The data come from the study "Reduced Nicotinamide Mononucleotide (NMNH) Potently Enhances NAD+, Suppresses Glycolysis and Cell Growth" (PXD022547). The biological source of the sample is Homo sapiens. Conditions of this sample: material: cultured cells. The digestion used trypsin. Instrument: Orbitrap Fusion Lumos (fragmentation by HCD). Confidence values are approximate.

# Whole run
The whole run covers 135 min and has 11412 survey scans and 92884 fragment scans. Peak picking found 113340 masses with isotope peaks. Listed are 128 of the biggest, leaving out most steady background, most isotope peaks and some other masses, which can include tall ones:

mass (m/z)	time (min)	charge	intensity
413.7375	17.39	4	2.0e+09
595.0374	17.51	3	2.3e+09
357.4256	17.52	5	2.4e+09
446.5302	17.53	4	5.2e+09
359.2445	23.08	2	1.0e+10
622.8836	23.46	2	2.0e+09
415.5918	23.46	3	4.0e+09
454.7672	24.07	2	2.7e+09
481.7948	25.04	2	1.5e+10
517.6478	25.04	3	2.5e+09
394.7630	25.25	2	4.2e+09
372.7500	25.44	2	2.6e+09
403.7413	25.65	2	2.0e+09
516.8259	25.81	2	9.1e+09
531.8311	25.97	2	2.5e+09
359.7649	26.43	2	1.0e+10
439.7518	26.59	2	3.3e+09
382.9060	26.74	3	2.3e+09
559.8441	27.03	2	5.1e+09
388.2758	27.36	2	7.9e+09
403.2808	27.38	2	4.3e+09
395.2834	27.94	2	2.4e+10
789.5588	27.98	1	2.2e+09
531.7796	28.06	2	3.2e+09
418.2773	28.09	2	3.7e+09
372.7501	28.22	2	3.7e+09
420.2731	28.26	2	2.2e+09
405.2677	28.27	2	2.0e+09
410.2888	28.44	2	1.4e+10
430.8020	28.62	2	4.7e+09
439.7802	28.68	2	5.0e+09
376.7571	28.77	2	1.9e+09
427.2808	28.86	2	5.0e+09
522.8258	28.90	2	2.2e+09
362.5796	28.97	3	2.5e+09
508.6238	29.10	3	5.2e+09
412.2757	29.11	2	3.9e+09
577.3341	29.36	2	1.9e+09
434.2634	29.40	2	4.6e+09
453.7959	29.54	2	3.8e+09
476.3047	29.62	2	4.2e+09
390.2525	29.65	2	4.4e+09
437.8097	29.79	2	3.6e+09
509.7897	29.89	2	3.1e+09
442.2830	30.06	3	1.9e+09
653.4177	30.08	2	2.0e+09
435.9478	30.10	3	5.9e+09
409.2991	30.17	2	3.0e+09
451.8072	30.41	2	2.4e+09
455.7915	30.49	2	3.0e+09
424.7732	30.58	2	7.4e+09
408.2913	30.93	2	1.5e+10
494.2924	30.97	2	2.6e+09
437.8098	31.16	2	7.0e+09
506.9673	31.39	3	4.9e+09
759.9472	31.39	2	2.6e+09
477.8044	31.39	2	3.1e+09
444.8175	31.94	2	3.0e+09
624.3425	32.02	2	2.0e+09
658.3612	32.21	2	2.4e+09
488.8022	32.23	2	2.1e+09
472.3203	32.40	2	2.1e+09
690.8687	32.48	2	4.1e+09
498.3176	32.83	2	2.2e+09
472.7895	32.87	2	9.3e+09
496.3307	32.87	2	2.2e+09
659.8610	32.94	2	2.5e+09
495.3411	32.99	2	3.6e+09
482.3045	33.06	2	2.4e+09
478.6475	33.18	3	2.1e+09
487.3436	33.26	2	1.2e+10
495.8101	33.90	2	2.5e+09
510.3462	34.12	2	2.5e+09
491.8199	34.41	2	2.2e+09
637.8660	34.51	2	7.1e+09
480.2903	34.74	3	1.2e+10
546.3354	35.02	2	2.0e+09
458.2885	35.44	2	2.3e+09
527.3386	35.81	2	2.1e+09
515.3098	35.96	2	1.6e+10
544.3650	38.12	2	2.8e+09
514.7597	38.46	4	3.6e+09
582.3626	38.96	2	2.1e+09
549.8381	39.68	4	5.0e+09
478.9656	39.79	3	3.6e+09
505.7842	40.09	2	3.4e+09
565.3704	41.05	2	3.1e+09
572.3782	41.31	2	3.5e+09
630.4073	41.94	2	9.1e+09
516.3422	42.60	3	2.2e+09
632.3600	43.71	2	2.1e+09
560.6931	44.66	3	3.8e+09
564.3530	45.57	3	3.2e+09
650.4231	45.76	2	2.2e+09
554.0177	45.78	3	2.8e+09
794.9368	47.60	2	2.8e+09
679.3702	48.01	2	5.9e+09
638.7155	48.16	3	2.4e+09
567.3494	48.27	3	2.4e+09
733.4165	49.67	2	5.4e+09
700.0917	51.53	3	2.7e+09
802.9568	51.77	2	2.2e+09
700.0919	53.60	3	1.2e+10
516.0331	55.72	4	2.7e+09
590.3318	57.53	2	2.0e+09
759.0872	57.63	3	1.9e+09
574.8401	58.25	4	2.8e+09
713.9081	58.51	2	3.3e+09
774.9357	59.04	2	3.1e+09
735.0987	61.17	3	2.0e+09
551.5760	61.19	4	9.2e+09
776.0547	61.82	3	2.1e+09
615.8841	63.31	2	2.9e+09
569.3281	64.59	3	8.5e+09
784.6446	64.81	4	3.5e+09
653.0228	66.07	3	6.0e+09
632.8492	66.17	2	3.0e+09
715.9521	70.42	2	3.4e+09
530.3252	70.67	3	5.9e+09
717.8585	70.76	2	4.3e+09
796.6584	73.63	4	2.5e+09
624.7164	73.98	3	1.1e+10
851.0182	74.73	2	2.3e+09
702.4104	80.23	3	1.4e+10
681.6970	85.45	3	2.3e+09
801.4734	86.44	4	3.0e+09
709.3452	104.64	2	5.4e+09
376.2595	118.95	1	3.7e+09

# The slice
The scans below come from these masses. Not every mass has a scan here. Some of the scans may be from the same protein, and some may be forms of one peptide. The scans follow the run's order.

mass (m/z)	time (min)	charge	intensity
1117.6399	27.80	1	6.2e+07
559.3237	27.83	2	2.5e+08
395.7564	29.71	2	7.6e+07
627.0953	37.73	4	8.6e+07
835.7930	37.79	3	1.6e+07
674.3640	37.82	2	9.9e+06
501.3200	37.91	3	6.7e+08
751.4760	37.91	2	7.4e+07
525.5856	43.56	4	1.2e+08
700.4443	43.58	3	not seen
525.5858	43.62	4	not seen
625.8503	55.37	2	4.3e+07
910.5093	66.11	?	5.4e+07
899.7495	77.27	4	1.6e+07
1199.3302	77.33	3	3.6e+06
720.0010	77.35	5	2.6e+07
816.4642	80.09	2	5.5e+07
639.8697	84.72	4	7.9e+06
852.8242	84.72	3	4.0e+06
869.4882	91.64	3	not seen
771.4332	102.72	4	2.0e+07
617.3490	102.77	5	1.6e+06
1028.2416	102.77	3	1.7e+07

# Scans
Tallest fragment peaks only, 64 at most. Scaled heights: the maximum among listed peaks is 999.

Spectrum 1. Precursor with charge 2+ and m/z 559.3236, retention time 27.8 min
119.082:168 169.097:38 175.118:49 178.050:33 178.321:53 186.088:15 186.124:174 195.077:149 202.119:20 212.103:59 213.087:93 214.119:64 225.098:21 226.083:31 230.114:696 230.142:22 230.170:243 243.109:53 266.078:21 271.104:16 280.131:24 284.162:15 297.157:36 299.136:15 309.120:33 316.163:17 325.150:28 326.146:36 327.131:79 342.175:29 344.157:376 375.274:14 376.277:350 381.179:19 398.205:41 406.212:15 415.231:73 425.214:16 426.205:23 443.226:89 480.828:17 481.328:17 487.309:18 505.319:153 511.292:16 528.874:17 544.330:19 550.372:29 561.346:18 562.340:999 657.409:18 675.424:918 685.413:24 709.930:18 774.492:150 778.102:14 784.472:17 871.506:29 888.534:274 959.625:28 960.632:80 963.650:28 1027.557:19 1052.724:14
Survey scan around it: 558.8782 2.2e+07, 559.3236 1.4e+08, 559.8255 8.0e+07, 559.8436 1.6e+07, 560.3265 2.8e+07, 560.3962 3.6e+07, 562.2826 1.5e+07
Ranked matches: {"TQNVLGEK(tmt)": 0.99}
Source protein: Small ribosomal subunit protein uS3 (RPS3, P23396)
Annotation: 376.277 -> y1+ | 505.319 -> y2+ | 562.340 -> y3+ | 675.424 -> y4+ | 774.492 -> y5+ | 888.534 -> y6+ | 230.114 -> b2+ | 344.157 -> b3+ | 443.226 -> b4+ | 487.309 -> y2-H2O+ | 544.330 -> y3-H2O+ | 657.409 -> y4-H2O+ | 871.506 -> y6-NH3+ | 212.103 -> b2-H2O+ | 213.087 -> b2-NH3+ | 326.146 -> b3-H2O+ | 327.131 -> b3-NH3+ | 425.214 -> b4-H2O+ | 202.119 -> a2+ | 316.163 -> a3+ | 415.231 -> a4+ | 186.124 -> internal-NV-CO | 214.119 -> internal-NV | 243.109 -> internal-QN | 342.175 -> internal-QNV | 230.170 -> tag ion

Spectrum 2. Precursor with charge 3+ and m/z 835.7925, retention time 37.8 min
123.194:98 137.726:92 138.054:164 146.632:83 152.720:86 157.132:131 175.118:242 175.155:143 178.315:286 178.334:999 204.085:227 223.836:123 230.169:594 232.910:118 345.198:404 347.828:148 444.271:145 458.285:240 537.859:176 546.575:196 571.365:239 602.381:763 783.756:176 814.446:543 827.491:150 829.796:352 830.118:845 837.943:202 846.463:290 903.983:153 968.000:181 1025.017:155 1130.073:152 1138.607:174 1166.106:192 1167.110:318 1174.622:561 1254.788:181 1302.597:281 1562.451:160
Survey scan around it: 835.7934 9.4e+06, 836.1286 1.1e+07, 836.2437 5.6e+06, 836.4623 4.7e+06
Ranked matches: {"(tmt)-DLIQDQNMDEK(tmt)GK(tmt)QR": 0.99}
Source protein: Pinin (PNN, Q9H307)
Annotation: 175.118 -> y1+ | 537.859 -> y5++ | 602.381 -> y6++ | 846.463 -> y10++ | 903.983 -> y11++ | 968.000 -> y12++ | 345.198 -> b1+ | 458.285 -> b2+ | 571.365 -> b3+ | 814.446 -> b5+ | 1302.597 -> b9+ | 837.943 -> y10-NH3++ | 829.796 -> precursor-H2O+++ | 830.118 -> precursor-NH3+++ | 230.169 -> tag ion

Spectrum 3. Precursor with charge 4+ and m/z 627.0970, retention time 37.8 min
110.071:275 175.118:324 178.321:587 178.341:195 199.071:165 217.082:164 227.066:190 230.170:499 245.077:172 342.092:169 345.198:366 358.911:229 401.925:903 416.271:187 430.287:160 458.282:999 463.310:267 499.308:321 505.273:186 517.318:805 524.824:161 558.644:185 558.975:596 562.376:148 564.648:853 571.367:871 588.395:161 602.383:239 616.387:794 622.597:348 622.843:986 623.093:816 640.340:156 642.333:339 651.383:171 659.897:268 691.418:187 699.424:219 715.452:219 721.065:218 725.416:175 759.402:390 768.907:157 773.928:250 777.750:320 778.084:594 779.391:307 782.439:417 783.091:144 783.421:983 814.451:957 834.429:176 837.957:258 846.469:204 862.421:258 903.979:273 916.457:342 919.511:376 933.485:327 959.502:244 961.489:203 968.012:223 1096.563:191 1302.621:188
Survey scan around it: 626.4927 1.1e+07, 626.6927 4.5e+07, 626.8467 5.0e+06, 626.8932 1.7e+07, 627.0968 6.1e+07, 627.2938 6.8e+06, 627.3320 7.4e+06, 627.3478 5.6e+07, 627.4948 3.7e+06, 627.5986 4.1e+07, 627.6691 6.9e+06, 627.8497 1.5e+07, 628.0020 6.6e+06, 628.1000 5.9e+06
Same neutral mass as scan 2, in a different charge state and at about the same time. Recurring here: scan 2's b3+, b5+, b9+, y1+, y6++, y10++, y11++ and y12++.
Ranked matches: {"(tmt)-DLIQDQNMDEK(tmt)GK(tmt)QR": 0.99}
Source protein: Pinin (PNN, Q9H307)
Annotation: 175.118 -> y1+ | 358.911 -> y5+++ | 602.383 -> y6++ | 401.925 -> y6+++ | 659.897 -> y7++ | 725.416 -> y8++ | 782.439 -> y9++ | 846.469 -> y10++ | 564.648 -> y10+++ | 903.979 -> y11++ | 968.012 -> y12++ | 721.065 -> y14+++ | 345.198 -> b1+ | 458.282 -> b2+ | 571.367 -> b3+ | 699.424 -> b4+ | 814.451 -> b5+ | 1302.621 -> b9+ | 651.383 -> y7-NH3++ | 773.928 -> y9-NH3++ | 837.957 -> y10-NH3++ | 959.502 -> y12-NH3++ | 430.287 -> a2+ | 622.597 -> precursor-H2O++++ | 622.843 -> precursor-NH3++++ | 217.082 -> internal-DE-CO | 227.066 -> internal-DE-H2O | 245.077 -> internal-DE | 230.170 -> tag ion | 623.093 -> precursor-NH3++++ iso1
Probable second peptide in the scan: (tmt)-SVTVVEDDEDEDGDDLLHHHHVSGSR, 5+, precursor 626.49. Ions: 416.271 -> b2+ | 505.273 -> y5+ | 517.318 -> b3+ | 616.387 -> b4+ | 642.333 -> y6+ | 715.452 -> b5+ | 779.391 -> y7+ | 916.457 -> y8+

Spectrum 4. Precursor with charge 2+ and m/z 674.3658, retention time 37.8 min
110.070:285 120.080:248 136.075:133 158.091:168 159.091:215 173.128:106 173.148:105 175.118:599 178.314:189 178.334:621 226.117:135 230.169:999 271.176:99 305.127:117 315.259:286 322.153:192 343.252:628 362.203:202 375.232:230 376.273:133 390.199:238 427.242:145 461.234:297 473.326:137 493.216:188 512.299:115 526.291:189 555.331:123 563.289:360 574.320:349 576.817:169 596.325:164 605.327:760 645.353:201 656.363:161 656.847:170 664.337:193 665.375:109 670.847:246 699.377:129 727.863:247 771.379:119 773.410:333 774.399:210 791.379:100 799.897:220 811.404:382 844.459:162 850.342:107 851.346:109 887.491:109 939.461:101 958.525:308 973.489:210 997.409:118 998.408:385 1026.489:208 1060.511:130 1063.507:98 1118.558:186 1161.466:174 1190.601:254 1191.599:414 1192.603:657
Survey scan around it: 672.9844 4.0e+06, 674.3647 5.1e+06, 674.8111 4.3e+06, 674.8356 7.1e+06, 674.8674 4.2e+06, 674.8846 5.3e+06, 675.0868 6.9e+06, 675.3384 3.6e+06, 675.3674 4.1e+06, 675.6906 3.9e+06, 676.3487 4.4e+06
Ranked matches: {"(tmt)-C(cam)AIAQAESLR": 0.99}
Source protein: Small ribosomal subunit protein uS3 (RPS3, P23396)
Annotation: 175.118 -> y1+ | 375.232 -> y3+ | 774.399 -> y7+ | 887.491 -> y8+ | 958.525 -> y9+ | 390.199 -> b1+ | 461.234 -> b2+ | 574.320 -> b3+ | 645.353 -> b4+ | 773.410 -> b5+ | 844.459 -> b6+ | 973.489 -> b7+ | 1060.511 -> b8+ | 158.091 -> y1-NH3+ | 271.176 -> y2-NH3+ | 362.203 -> a1+ | 230.169 -> tag ion

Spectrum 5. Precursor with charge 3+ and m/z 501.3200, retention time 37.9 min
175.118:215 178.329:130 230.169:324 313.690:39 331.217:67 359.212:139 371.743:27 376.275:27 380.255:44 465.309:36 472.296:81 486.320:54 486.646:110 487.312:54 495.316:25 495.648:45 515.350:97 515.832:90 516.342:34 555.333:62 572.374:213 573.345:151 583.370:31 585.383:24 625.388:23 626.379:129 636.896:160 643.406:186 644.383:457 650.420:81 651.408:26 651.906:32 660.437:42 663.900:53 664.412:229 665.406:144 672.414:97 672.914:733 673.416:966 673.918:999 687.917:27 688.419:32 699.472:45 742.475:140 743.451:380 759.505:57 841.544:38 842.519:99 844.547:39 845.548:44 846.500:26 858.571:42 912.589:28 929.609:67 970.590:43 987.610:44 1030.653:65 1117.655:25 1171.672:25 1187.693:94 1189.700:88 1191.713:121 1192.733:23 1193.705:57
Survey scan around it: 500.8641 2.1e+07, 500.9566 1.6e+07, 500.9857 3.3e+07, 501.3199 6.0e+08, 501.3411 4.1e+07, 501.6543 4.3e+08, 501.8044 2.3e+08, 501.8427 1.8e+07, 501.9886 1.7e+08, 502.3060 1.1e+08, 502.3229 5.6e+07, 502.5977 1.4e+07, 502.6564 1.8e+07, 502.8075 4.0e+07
Ranked matches: {"(tmt)-ELTAVVQK(tmt)R": 0.99}
Source protein: Small ribosomal subunit protein uS3 (RPS3, P23396)
Annotation: 175.118 -> y1+ | 660.437 -> y3+ | 759.505 -> y4+ | 380.255 -> y4++ | 858.571 -> y5+ | 929.609 -> y6+ | 465.309 -> y6++ | 1030.653 -> y7+ | 515.832 -> y7++ | 572.374 -> y8++ | 359.212 -> b1+ | 472.296 -> b2+ | 573.345 -> b3+ | 644.383 -> b4+ | 743.451 -> b5+ | 842.519 -> b6+ | 515.350 -> y2-NH3+ | 643.406 -> y3-NH3+ | 742.475 -> y4-NH3+ | 371.743 -> y4-NH3++ | 841.544 -> y5-NH3+ | 912.589 -> y6-NH3+ | 555.333 -> b3-H2O+ | 626.379 -> b4-H2O+ | 331.217 -> a1+ | 495.316 -> precursor-H2O+++ | 495.648 -> precursor-NH3+++ | 486.320 -> internal-QK(tmt) | 230.169 -> tag ion

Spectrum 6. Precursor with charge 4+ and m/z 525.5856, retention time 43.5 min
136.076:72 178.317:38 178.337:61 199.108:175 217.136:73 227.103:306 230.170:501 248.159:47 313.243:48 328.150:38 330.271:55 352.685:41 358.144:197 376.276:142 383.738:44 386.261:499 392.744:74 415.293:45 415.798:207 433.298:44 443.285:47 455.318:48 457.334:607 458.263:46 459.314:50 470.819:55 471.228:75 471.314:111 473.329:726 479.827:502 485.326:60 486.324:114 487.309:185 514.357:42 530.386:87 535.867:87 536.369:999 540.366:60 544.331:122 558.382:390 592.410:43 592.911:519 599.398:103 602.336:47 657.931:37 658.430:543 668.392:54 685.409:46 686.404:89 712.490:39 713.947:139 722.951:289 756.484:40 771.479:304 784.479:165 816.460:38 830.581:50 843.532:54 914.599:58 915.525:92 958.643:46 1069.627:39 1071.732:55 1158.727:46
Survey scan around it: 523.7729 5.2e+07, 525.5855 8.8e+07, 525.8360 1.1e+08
Ranked matches: {"VK(tmt)TPEMIIQK(tmt)PK(tmt)": 0.99}
Source protein: Neuroblast differentiation-associated protein AHNAK (AHNAK, Q09666)
Annotation: 376.276 -> y1+ | 473.329 -> y2+ | 830.581 -> y3+ | 415.798 -> y3++ | 958.643 -> y4+ | 479.827 -> y4++ | 1071.732 -> y5+ | 536.369 -> y5++ | 592.911 -> y6++ | 658.430 -> y7++ | 722.951 -> y8++ | 771.479 -> y9++ | 457.334 -> b2+ | 558.382 -> b3+ | 784.479 -> b5+ | 392.744 -> b5++ | 915.525 -> b6+ | 458.263 -> b6++ | 455.318 -> y2-H2O+ | 471.314 -> y4-NH3++ | 713.947 -> y8-H2O++ | 540.366 -> b3-H2O+ | 383.738 -> b5-H2O++ | 530.386 -> a3+ | 756.484 -> a5+ | 199.108 -> internal-TP | 227.103 -> internal-PE | 328.150 -> internal-TPE | 358.144 -> internal-PEM | 459.314 -> internal-K(tmt)T | 471.228 -> internal-PEMI | 486.324 -> internal-QK(tmt) | 685.409 -> internal-K(tmt)TPE | 712.490 -> internal-IIQK(tmt) | 230.170 -> tag ion

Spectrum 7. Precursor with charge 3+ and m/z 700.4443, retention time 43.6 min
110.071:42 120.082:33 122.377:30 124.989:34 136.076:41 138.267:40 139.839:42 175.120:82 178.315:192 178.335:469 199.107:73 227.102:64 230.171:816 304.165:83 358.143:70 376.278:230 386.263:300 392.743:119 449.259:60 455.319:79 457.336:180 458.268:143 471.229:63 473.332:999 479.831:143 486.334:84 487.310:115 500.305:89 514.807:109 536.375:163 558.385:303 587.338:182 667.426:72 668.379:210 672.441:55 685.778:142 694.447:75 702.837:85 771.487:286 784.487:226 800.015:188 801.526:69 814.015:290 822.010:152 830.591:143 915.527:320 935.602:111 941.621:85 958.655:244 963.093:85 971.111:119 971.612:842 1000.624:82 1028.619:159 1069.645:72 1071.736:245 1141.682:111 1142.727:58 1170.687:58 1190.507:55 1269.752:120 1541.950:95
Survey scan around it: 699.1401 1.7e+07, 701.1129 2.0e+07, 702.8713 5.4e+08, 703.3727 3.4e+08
The same neutral mass as scan 6, at another charge and at about the same time. The peaks in common include scan 6's y1+, y2+, y3+, y4+, y4++, y5+, y5++ and y9++.
Ranked matches: {"VK(tmt)TPEMIIQK(tmt)PK(tmt)": 0.99}
Source protein: Neuroblast differentiation-associated protein AHNAK (AHNAK, Q09666)
Annotation: 376.278 -> y1+ | 473.332 -> y2+ | 830.591 -> y3+ | 958.655 -> y4+ | 479.831 -> y4++ | 1071.736 -> y5+ | 536.375 -> y5++ | 1541.950 -> y9+ | 771.487 -> y9++ | 822.010 -> y10++ | 1000.624 -> y11++ | 667.426 -> y11+++ | 457.336 -> b2+ | 558.385 -> b3+ | 784.487 -> b5+ | 392.743 -> b5++ | 915.527 -> b6+ | 458.268 -> b6++ | 1028.619 -> b7+ | 514.807 -> b7++ | 1141.682 -> b8+ | 1269.752 -> b9+ | 814.015 -> b10++ | 455.319 -> y2-H2O+ | 941.621 -> y4-NH3+ | 449.259 -> b6-H2O++ | 694.447 -> precursor-H2O+++ | 199.107 -> internal-TP | 227.102 -> internal-PE | 358.143 -> internal-PEM | 471.229 -> internal-PEMI | 230.171 -> tag ion

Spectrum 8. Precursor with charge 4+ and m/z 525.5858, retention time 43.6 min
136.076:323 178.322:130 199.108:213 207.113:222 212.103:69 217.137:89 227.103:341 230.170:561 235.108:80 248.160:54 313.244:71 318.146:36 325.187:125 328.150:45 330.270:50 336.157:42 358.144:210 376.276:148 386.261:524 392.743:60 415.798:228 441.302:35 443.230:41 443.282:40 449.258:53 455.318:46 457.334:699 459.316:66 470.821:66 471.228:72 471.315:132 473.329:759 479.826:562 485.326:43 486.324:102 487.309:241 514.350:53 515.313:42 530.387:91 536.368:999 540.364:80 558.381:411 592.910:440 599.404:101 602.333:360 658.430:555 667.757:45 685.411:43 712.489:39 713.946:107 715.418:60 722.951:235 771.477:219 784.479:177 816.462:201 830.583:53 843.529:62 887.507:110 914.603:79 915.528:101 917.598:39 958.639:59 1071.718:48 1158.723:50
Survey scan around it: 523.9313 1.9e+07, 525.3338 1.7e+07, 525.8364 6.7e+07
Same precursor as scan 6 and at about the same time. Shared peaks include scan 6's y4+, y4++, y5+, y5++, y6++, y7++, y8++ and y9++.
Ranked matches: {"VK(tmt)TPEMIIQK(tmt)PK(tmt)": 0.99}
Source protein: Neuroblast differentiation-associated protein AHNAK (AHNAK, Q09666)
Annotation: 376.276 -> y1+ | 473.329 -> y2+ | 830.583 -> y3+ | 415.798 -> y3++ | 958.639 -> y4+ | 479.826 -> y4++ | 1071.718 -> y5+ | 536.368 -> y5++ | 592.910 -> y6++ | 658.430 -> y7++ | 722.951 -> y8++ | 771.477 -> y9++ | 457.334 -> b2+ | 558.381 -> b3+ | 784.479 -> b5+ | 392.743 -> b5++ | 455.318 -> y2-H2O+ | 471.315 -> y4-NH3++ | 713.946 -> y8-H2O++ | 540.364 -> b3-H2O+ | 449.258 -> b6-H2O++ | 530.387 -> a3+ | 199.108 -> internal-TP | 227.103 -> internal-PE | 328.150 -> internal-TPE | 358.144 -> internal-PEM | 441.302 -> internal-K(tmt)T-H2O | 459.316 -> internal-K(tmt)T | 471.228 -> internal-PEMI | 486.324 -> internal-QK(tmt) | 599.404 -> internal-IQK(tmt) | 685.411 -> internal-K(tmt)TPE | 712.489 -> internal-IIQK(tmt) | 230.170 -> tag ion

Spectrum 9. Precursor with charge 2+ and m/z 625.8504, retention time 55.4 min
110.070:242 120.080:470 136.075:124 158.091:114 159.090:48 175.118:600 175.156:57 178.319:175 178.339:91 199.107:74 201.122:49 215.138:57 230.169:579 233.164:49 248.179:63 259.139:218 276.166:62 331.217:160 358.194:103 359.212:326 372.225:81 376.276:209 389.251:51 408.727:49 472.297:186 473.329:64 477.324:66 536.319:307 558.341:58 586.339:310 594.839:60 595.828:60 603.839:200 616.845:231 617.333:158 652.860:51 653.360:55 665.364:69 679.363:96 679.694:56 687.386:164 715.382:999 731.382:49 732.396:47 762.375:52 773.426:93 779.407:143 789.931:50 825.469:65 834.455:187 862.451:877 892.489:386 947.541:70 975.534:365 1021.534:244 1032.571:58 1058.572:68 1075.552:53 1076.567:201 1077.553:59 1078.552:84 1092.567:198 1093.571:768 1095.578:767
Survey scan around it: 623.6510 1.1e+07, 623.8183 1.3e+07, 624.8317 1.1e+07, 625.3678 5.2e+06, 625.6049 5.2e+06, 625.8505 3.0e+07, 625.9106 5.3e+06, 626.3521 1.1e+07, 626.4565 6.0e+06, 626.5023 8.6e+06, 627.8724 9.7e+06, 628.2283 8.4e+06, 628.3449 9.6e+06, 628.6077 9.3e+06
Ranked matches: {"(tmt)-ELNEFLTR": 0.99}
Source protein: Small ribosomal subunit protein uS3 (RPS3, P23396)
Annotation: 175.118 -> y1+ | 276.166 -> y2+ | 389.251 -> y3+ | 536.319 -> y4+ | 665.364 -> y5+ | 779.407 -> y6+ | 892.489 -> y7+ | 359.212 -> b1+ | 472.297 -> b2+ | 586.339 -> b3+ | 715.382 -> b4+ | 862.451 -> b5+ | 975.534 -> b6+ | 158.091 -> y1-NH3+ | 259.139 -> y2-NH3+ | 372.225 -> y3-NH3+ | 762.375 -> y6-NH3+ | 1058.572 -> b7-H2O+ | 331.217 -> a1+ | 558.341 -> a3+ | 687.386 -> a4+ | 834.455 -> a5+ | 947.541 -> a6+ | 616.845 -> precursor-H2O++ | 617.333 -> precursor-NH3++ | 215.138 -> internal-LT | 120.080 -> F immonium | 230.169 -> tag ion

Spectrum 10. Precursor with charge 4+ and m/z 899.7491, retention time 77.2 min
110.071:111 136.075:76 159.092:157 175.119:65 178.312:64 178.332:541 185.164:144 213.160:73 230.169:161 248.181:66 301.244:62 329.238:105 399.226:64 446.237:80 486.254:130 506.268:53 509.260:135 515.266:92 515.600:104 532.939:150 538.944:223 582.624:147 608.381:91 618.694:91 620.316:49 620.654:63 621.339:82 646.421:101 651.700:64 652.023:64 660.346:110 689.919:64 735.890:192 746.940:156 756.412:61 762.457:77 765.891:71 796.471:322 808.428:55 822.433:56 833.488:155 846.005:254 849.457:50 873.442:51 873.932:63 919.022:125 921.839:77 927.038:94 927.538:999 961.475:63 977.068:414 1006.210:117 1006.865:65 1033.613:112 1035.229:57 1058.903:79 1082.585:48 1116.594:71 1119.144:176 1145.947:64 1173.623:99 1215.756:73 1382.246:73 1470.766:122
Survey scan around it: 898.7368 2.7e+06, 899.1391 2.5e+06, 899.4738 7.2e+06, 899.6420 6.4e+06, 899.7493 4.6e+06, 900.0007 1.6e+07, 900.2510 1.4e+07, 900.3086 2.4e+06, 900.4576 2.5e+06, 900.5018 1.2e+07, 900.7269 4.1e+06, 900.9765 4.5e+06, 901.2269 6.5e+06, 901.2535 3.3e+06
Ranked matches: {"LVEGILHAPDAGWGNLVYVVNYPK(tmt)DNK(tmt)R": 0.99}
Source protein: TAR DNA-binding protein 43 (TARDBP, Q13148)
Annotation: 175.119 -> y1+ | 646.421 -> y3+ | 1215.756 -> y6+ | 608.381 -> y6++ | 689.919 -> y7++ | 746.940 -> y8++ | 796.471 -> y9++ | 846.005 -> y10++ | 927.538 -> y11++ | 618.694 -> y11+++ | 977.068 -> y12++ | 1033.613 -> y13++ | 1119.144 -> y15++ | 1382.246 -> y20++ | 921.839 -> y20+++ | 213.160 -> b2+ | 399.226 -> b4+ | 762.457 -> b7+ | 833.488 -> b8+ | 1116.594 -> b11+ | 1173.623 -> b12+ | 765.891 -> b15++ | 822.433 -> b16++ | 919.022 -> y11-NH3++ | 185.164 -> a2+ | 110.071 -> H immonium | 136.075 -> Y immonium | 159.092 -> W immonium | 230.169 -> tag ion

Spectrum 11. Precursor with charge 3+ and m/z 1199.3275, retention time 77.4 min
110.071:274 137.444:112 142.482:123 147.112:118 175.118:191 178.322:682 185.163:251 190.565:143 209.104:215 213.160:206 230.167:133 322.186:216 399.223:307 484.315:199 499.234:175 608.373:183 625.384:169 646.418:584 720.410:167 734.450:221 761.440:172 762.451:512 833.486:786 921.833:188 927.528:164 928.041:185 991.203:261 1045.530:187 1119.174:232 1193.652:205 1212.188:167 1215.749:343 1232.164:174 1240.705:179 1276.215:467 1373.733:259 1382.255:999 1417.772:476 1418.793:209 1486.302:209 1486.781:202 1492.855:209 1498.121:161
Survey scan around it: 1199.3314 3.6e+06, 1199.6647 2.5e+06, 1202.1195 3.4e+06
Same neutral mass as scan 10, at another charge and at about the same time. The peaks in common include that scan's b7+, b8+, y1+, y3+, y6+, y6++, y11++ and y20++.
Ranked matches: {"LVEGILHAPDAGWGNLVYVVNYPK(tmt)DNK(tmt)R": 0.99}
Source protein: TAR DNA-binding protein 43 (TARDBP, Q13148)
Annotation: 175.118 -> y1+ | 646.418 -> y3+ | 761.440 -> y4+ | 1215.749 -> y6+ | 608.373 -> y6++ | 1492.855 -> y8+ | 927.528 -> y11++ | 1212.188 -> y16++ | 1240.705 -> y17++ | 1276.215 -> y18++ | 1382.255 -> y20++ | 1417.772 -> y21++ | 1486.302 -> y22++ | 213.160 -> b2+ | 399.223 -> b4+ | 625.384 -> b6+ | 762.451 -> b7+ | 833.486 -> b8+ | 1232.164 -> y17-NH3++ | 1373.733 -> y20-NH3++ | 185.163 -> a2+ | 734.450 -> a7+ | 1193.652 -> precursor-NH3+++ | 209.104 -> internal-HA | 322.186 -> internal-LHA | 110.071 -> H immonium

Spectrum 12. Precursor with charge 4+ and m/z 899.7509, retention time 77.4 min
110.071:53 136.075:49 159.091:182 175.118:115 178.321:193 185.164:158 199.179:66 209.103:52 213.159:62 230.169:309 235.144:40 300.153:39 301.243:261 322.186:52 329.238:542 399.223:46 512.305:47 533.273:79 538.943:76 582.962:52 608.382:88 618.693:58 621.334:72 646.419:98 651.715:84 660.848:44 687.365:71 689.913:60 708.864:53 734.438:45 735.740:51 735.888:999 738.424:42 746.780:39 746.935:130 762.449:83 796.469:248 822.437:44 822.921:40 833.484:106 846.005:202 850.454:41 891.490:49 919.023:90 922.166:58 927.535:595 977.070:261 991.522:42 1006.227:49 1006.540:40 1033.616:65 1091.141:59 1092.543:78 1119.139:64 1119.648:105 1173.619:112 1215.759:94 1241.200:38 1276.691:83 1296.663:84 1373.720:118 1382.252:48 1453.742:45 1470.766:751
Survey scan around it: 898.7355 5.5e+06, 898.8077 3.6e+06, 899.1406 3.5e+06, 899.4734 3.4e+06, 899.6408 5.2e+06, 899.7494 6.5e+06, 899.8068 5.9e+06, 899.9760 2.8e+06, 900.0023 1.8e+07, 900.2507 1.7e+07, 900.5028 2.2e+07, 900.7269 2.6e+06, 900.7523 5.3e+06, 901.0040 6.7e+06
The same precursor as scan 10 and at about the same time. The peaks in common include scan 10's y9++, y10++, y11++, y11+++, y12++, y13++, y15++ and y20++.
Ranked matches: {"LVEGILHAPDAGWGNLVYVVNYPK(tmt)DNK(tmt)R": 0.99}
Source protein: TAR DNA-binding protein 43 (TARDBP, Q13148)
Annotation: 175.118 -> y1+ | 646.419 -> y3+ | 1215.759 -> y6+ | 608.382 -> y6++ | 689.913 -> y7++ | 746.935 -> y8++ | 796.469 -> y9++ | 846.005 -> y10++ | 927.535 -> y11++ | 618.693 -> y11+++ | 977.070 -> y12++ | 651.715 -> y12+++ | 1033.616 -> y13++ | 1119.139 -> y15++ | 1382.252 -> y20++ | 213.159 -> b2+ | 399.223 -> b4+ | 512.305 -> b5+ | 762.449 -> b7+ | 833.484 -> b8+ | 1173.619 -> b12+ | 708.864 -> b14++ | 822.437 -> b16++ | 738.424 -> y8-NH3++ | 919.023 -> y11-NH3++ | 1373.720 -> y20-NH3++ | 185.164 -> a2+ | 209.103 -> internal-HA | 300.153 -> internal-EGI | 322.186 -> internal-LHA | 110.071 -> H immonium | 136.075 -> Y immonium | 159.091 -> W immonium | 230.169 -> tag ion | 1119.648 -> y15++ iso1

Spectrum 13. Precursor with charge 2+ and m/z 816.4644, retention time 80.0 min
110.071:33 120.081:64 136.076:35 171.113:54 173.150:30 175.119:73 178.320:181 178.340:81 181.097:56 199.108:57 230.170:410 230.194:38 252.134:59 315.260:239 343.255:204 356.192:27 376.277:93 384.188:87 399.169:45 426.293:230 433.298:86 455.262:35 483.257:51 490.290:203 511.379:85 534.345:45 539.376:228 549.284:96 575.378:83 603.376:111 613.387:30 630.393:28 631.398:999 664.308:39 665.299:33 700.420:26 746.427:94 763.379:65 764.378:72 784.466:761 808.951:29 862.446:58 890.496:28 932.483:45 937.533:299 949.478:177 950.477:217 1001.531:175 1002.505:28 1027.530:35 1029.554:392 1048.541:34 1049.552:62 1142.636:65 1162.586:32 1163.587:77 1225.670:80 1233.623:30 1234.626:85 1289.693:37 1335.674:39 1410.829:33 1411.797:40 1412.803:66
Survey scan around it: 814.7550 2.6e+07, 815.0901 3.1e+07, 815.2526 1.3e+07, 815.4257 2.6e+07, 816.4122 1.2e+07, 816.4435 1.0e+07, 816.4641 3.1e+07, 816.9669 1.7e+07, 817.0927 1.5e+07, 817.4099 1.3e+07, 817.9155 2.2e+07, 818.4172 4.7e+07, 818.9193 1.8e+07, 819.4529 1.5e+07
Ranked matches: {"(tmt)-IM(ox)LPWDPTGK(tmt)": 0.99}
Source protein: Small ribosomal subunit protein uS3 (RPS3, P23396)
Annotation: 376.277 -> y1+ | 433.298 -> y2+ | 534.345 -> y3+ | 631.398 -> y4+ | 746.427 -> y5+ | 1029.554 -> y7+ | 1142.636 -> y8+ | 1289.693 -> y9+ | 343.255 -> b1+ | 490.290 -> b2+ | 603.376 -> b3+ | 700.420 -> b4+ | 1001.531 -> b6+ | 613.387 -> y4-H2O+ | 1225.670 -> y9-CH4SO+ | 426.293 -> b2-CH4SO+ | 539.376 -> b3-CH4SO+ | 937.533 -> b6-CH4SO+ | 315.260 -> a1+ | 575.378 -> a3+ | 784.466 -> precursor-CH4SO++ | 399.169 -> internal-PWD | 230.170 -> tag ion

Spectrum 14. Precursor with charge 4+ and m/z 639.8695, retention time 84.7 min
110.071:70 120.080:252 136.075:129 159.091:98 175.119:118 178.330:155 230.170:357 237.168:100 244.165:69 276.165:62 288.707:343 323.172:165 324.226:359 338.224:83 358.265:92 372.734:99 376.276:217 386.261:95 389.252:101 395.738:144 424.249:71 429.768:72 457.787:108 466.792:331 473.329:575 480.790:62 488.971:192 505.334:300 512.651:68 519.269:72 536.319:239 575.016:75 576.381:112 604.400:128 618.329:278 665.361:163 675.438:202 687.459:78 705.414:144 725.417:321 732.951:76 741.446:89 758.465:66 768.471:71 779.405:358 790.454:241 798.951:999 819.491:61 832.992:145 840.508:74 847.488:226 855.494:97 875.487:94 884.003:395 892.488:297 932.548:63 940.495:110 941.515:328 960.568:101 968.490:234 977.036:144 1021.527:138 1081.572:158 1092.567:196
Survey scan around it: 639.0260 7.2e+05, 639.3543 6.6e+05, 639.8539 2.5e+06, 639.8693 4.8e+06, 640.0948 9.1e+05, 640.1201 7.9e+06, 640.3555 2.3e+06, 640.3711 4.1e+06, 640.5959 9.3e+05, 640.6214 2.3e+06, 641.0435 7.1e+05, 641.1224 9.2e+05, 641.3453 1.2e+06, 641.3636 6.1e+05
Relative to scan 9, this peptide measures about 1305.76 Da heavier. Recurring here: that scan's y1+, y2+, y3+, y4+, y5+, y6+ and y7+.
Ranked matches: {"K(tmt)FVADGIFK(tmt)AELNEFLTR": 0.99}
Source protein: Small ribosomal subunit protein uS3 (RPS3, P23396)
Annotation: 175.119 -> y1+ | 276.165 -> y2+ | 389.252 -> y3+ | 536.319 -> y4+ | 665.361 -> y5+ | 779.405 -> y6+ | 892.488 -> y7+ | 1021.527 -> y8+ | 1092.567 -> y9+ | 725.417 -> y10++ | 798.951 -> y11++ | 855.494 -> y12++ | 884.003 -> y13++ | 941.515 -> y14++ | 977.036 -> y15++ | 505.334 -> b2+ | 604.400 -> b3+ | 675.438 -> b4+ | 338.224 -> b4++ | 395.738 -> b5++ | 847.488 -> b6+ | 424.249 -> b6++ | 960.568 -> b7+ | 480.790 -> b7++ | 732.951 -> b9++ | 488.971 -> b9+++ | 768.471 -> b10++ | 512.651 -> b10+++ | 832.992 -> b11++ | 875.487 -> y13-NH3++ | 244.165 -> b2-H2O++ | 819.491 -> a6+ | 705.414 -> internal-FK(tmt)AE | 120.080 -> F immonium | 230.170 -> tag ion

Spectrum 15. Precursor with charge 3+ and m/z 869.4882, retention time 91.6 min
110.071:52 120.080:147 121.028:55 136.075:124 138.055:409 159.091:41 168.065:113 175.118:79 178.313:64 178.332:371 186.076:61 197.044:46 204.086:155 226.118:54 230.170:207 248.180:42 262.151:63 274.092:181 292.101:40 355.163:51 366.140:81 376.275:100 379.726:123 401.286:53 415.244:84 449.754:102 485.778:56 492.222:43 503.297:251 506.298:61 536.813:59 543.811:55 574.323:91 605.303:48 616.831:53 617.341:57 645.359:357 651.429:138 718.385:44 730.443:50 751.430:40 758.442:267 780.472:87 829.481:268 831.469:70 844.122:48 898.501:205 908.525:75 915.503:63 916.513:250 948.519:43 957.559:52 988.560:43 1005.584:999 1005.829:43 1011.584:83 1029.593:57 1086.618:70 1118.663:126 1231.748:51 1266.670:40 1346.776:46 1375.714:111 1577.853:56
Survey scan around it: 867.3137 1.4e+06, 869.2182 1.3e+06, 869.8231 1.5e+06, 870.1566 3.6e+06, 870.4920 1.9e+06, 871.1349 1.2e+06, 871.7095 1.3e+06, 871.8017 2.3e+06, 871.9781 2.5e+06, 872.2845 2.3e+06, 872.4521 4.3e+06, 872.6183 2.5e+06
Ranked matches: {"(tmt)-ALC(cam)AIASLGSSDLLPQEHILLR": 0.99}
Source protein: AP-4 complex accessory subunit Tepsin (TEPSIN, Q96N21)
Annotation: 175.118 -> y1+ | 401.286 -> y3+ | 651.429 -> y5+ | 780.472 -> y6+ | 908.525 -> y7+ | 1005.584 -> y8+ | 503.297 -> y8++ | 1118.663 -> y9+ | 1231.748 -> y10+ | 1346.776 -> y11+ | 1577.853 -> y14+ | 574.323 -> b3+ | 645.359 -> b4+ | 758.442 -> b5+ | 829.481 -> b6+ | 916.513 -> b7+ | 1029.593 -> b8+ | 1086.618 -> b9+ | 1375.714 -> b12+ | 988.560 -> y8-NH3+ | 898.501 -> b7-H2O+ | 1011.584 -> b8-H2O+ | 730.443 -> a5+ | 226.118 -> internal-PQ | 355.163 -> internal-PQE | 492.222 -> internal-PQEH | 605.303 -> internal-PQEHI | 718.385 -> internal-PQEHIL | 110.071 -> H immonium | 230.170 -> tag ion

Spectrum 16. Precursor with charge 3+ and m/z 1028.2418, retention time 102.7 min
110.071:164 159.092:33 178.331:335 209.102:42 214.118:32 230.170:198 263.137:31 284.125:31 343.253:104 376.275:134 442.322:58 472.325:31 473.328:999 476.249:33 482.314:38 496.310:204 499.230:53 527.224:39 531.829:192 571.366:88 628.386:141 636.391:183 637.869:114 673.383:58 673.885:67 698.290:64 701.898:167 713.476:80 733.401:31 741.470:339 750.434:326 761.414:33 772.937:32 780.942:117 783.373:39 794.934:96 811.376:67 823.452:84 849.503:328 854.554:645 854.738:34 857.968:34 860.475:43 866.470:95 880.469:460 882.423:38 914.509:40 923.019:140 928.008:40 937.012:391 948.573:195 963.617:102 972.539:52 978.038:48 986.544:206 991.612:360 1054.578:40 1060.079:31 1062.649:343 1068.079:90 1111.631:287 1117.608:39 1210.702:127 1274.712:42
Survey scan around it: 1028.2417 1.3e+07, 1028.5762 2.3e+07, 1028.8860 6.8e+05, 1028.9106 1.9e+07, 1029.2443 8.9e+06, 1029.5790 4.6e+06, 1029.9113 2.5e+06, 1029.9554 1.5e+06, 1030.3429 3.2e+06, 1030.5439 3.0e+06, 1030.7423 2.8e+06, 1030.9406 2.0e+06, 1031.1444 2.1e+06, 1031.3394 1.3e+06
Ranked matches: {"(tmt)-LVEGILHAPDAGWGNLVYVVNYPK(tmt)": 0.99}
Source protein: TAR DNA-binding protein 43 (TARDBP, Q13148)
Annotation: 376.275 -> y1+ | 473.328 -> y2+ | 636.391 -> y3+ | 750.434 -> y4+ | 849.503 -> y5+ | 948.573 -> y6+ | 1111.631 -> y7+ | 1210.702 -> y8+ | 343.253 -> b1+ | 442.322 -> b2+ | 571.366 -> b3+ | 628.386 -> b4+ | 741.470 -> b5+ | 854.554 -> b6+ | 991.612 -> b7+ | 496.310 -> b7++ | 1062.649 -> b8+ | 531.829 -> b8++ | 637.869 -> b10++ | 673.383 -> b11++ | 701.898 -> b12++ | 794.934 -> b13++ | 823.452 -> b14++ | 880.469 -> b15++ | 937.012 -> b16++ | 986.544 -> b17++ | 1068.079 -> b18++ | 1117.608 -> b19++ | 733.401 -> y4-NH3+ | 928.008 -> b16-H2O++ | 978.038 -> b17-NH3++ | 713.476 -> a5+ | 963.617 -> a7+ | 209.102 -> internal-HA | 214.118 -> internal-VN | 263.137 -> internal-VY | 284.125 -> internal-APD | 476.249 -> internal-YVVN | 527.224 -> internal-PDAGW | 110.071 -> H immonium | 159.092 -> W immonium | 230.170 -> tag ion | 673.885 -> b11++ iso1

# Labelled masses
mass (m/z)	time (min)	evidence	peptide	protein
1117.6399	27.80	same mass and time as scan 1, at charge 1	TQNVLGEK(tmt)	RPS3
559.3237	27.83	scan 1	TQNVLGEK(tmt)	RPS3
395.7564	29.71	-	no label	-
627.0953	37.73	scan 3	(tmt)-DLIQDQNMDEK(tmt)GK(tmt)QR	PNN
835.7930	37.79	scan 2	(tmt)-DLIQDQNMDEK(tmt)GK(tmt)QR	PNN
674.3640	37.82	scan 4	(tmt)-C(cam)AIAQAESLR	RPS3
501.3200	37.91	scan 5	(tmt)-ELTAVVQK(tmt)R	RPS3
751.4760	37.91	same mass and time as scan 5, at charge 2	(tmt)-ELTAVVQK(tmt)R	RPS3
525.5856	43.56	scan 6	VK(tmt)TPEMIIQK(tmt)PK(tmt)	AHNAK
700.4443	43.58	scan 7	VK(tmt)TPEMIIQK(tmt)PK(tmt)	AHNAK
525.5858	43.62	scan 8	VK(tmt)TPEMIIQK(tmt)PK(tmt)	AHNAK
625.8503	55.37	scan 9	(tmt)-ELNEFLTR	RPS3
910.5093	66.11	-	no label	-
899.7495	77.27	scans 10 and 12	LVEGILHAPDAGWGNLVYVVNYPK(tmt)DNK(tmt)R	TARDBP
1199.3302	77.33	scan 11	LVEGILHAPDAGWGNLVYVVNYPK(tmt)DNK(tmt)R	TARDBP
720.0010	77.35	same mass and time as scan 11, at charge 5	LVEGILHAPDAGWGNLVYVVNYPK(tmt)DNK(tmt)R	TARDBP
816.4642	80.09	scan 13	(tmt)-IM(ox)LPWDPTGK(tmt)	RPS3
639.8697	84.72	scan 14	K(tmt)FVADGIFK(tmt)AELNEFLTR	RPS3
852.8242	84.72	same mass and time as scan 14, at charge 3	K(tmt)FVADGIFK(tmt)AELNEFLTR	RPS3
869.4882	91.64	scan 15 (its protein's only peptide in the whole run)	(tmt)-ALC(cam)AIASLGSSDLLPQEHILLR	TEPSIN (rests on one peptide)
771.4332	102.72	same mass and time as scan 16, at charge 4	(tmt)-LVEGILHAPDAGWGNLVYVVNYPK(tmt)	TARDBP
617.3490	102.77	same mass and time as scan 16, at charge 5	(tmt)-LVEGILHAPDAGWGNLVYVVNYPK(tmt)	TARDBP
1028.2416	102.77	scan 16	(tmt)-LVEGILHAPDAGWGNLVYVVNYPK(tmt)	TARDBP

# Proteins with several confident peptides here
- Scans 1, 4, 5, 9, 13 and 14: 6 peptides of Small ribosomal subunit protein uS3 (RPS3, P23396). These scans cover residues 10-27, 55-62, 68-76, 97-106 and 188-197 of its 243 residues.
- Scans 10, 11, 12 and 16: 2 peptides of TAR DNA-binding protein 43 (TARDBP, Q13148). These scans cover residues 56-83 of its 414 residues.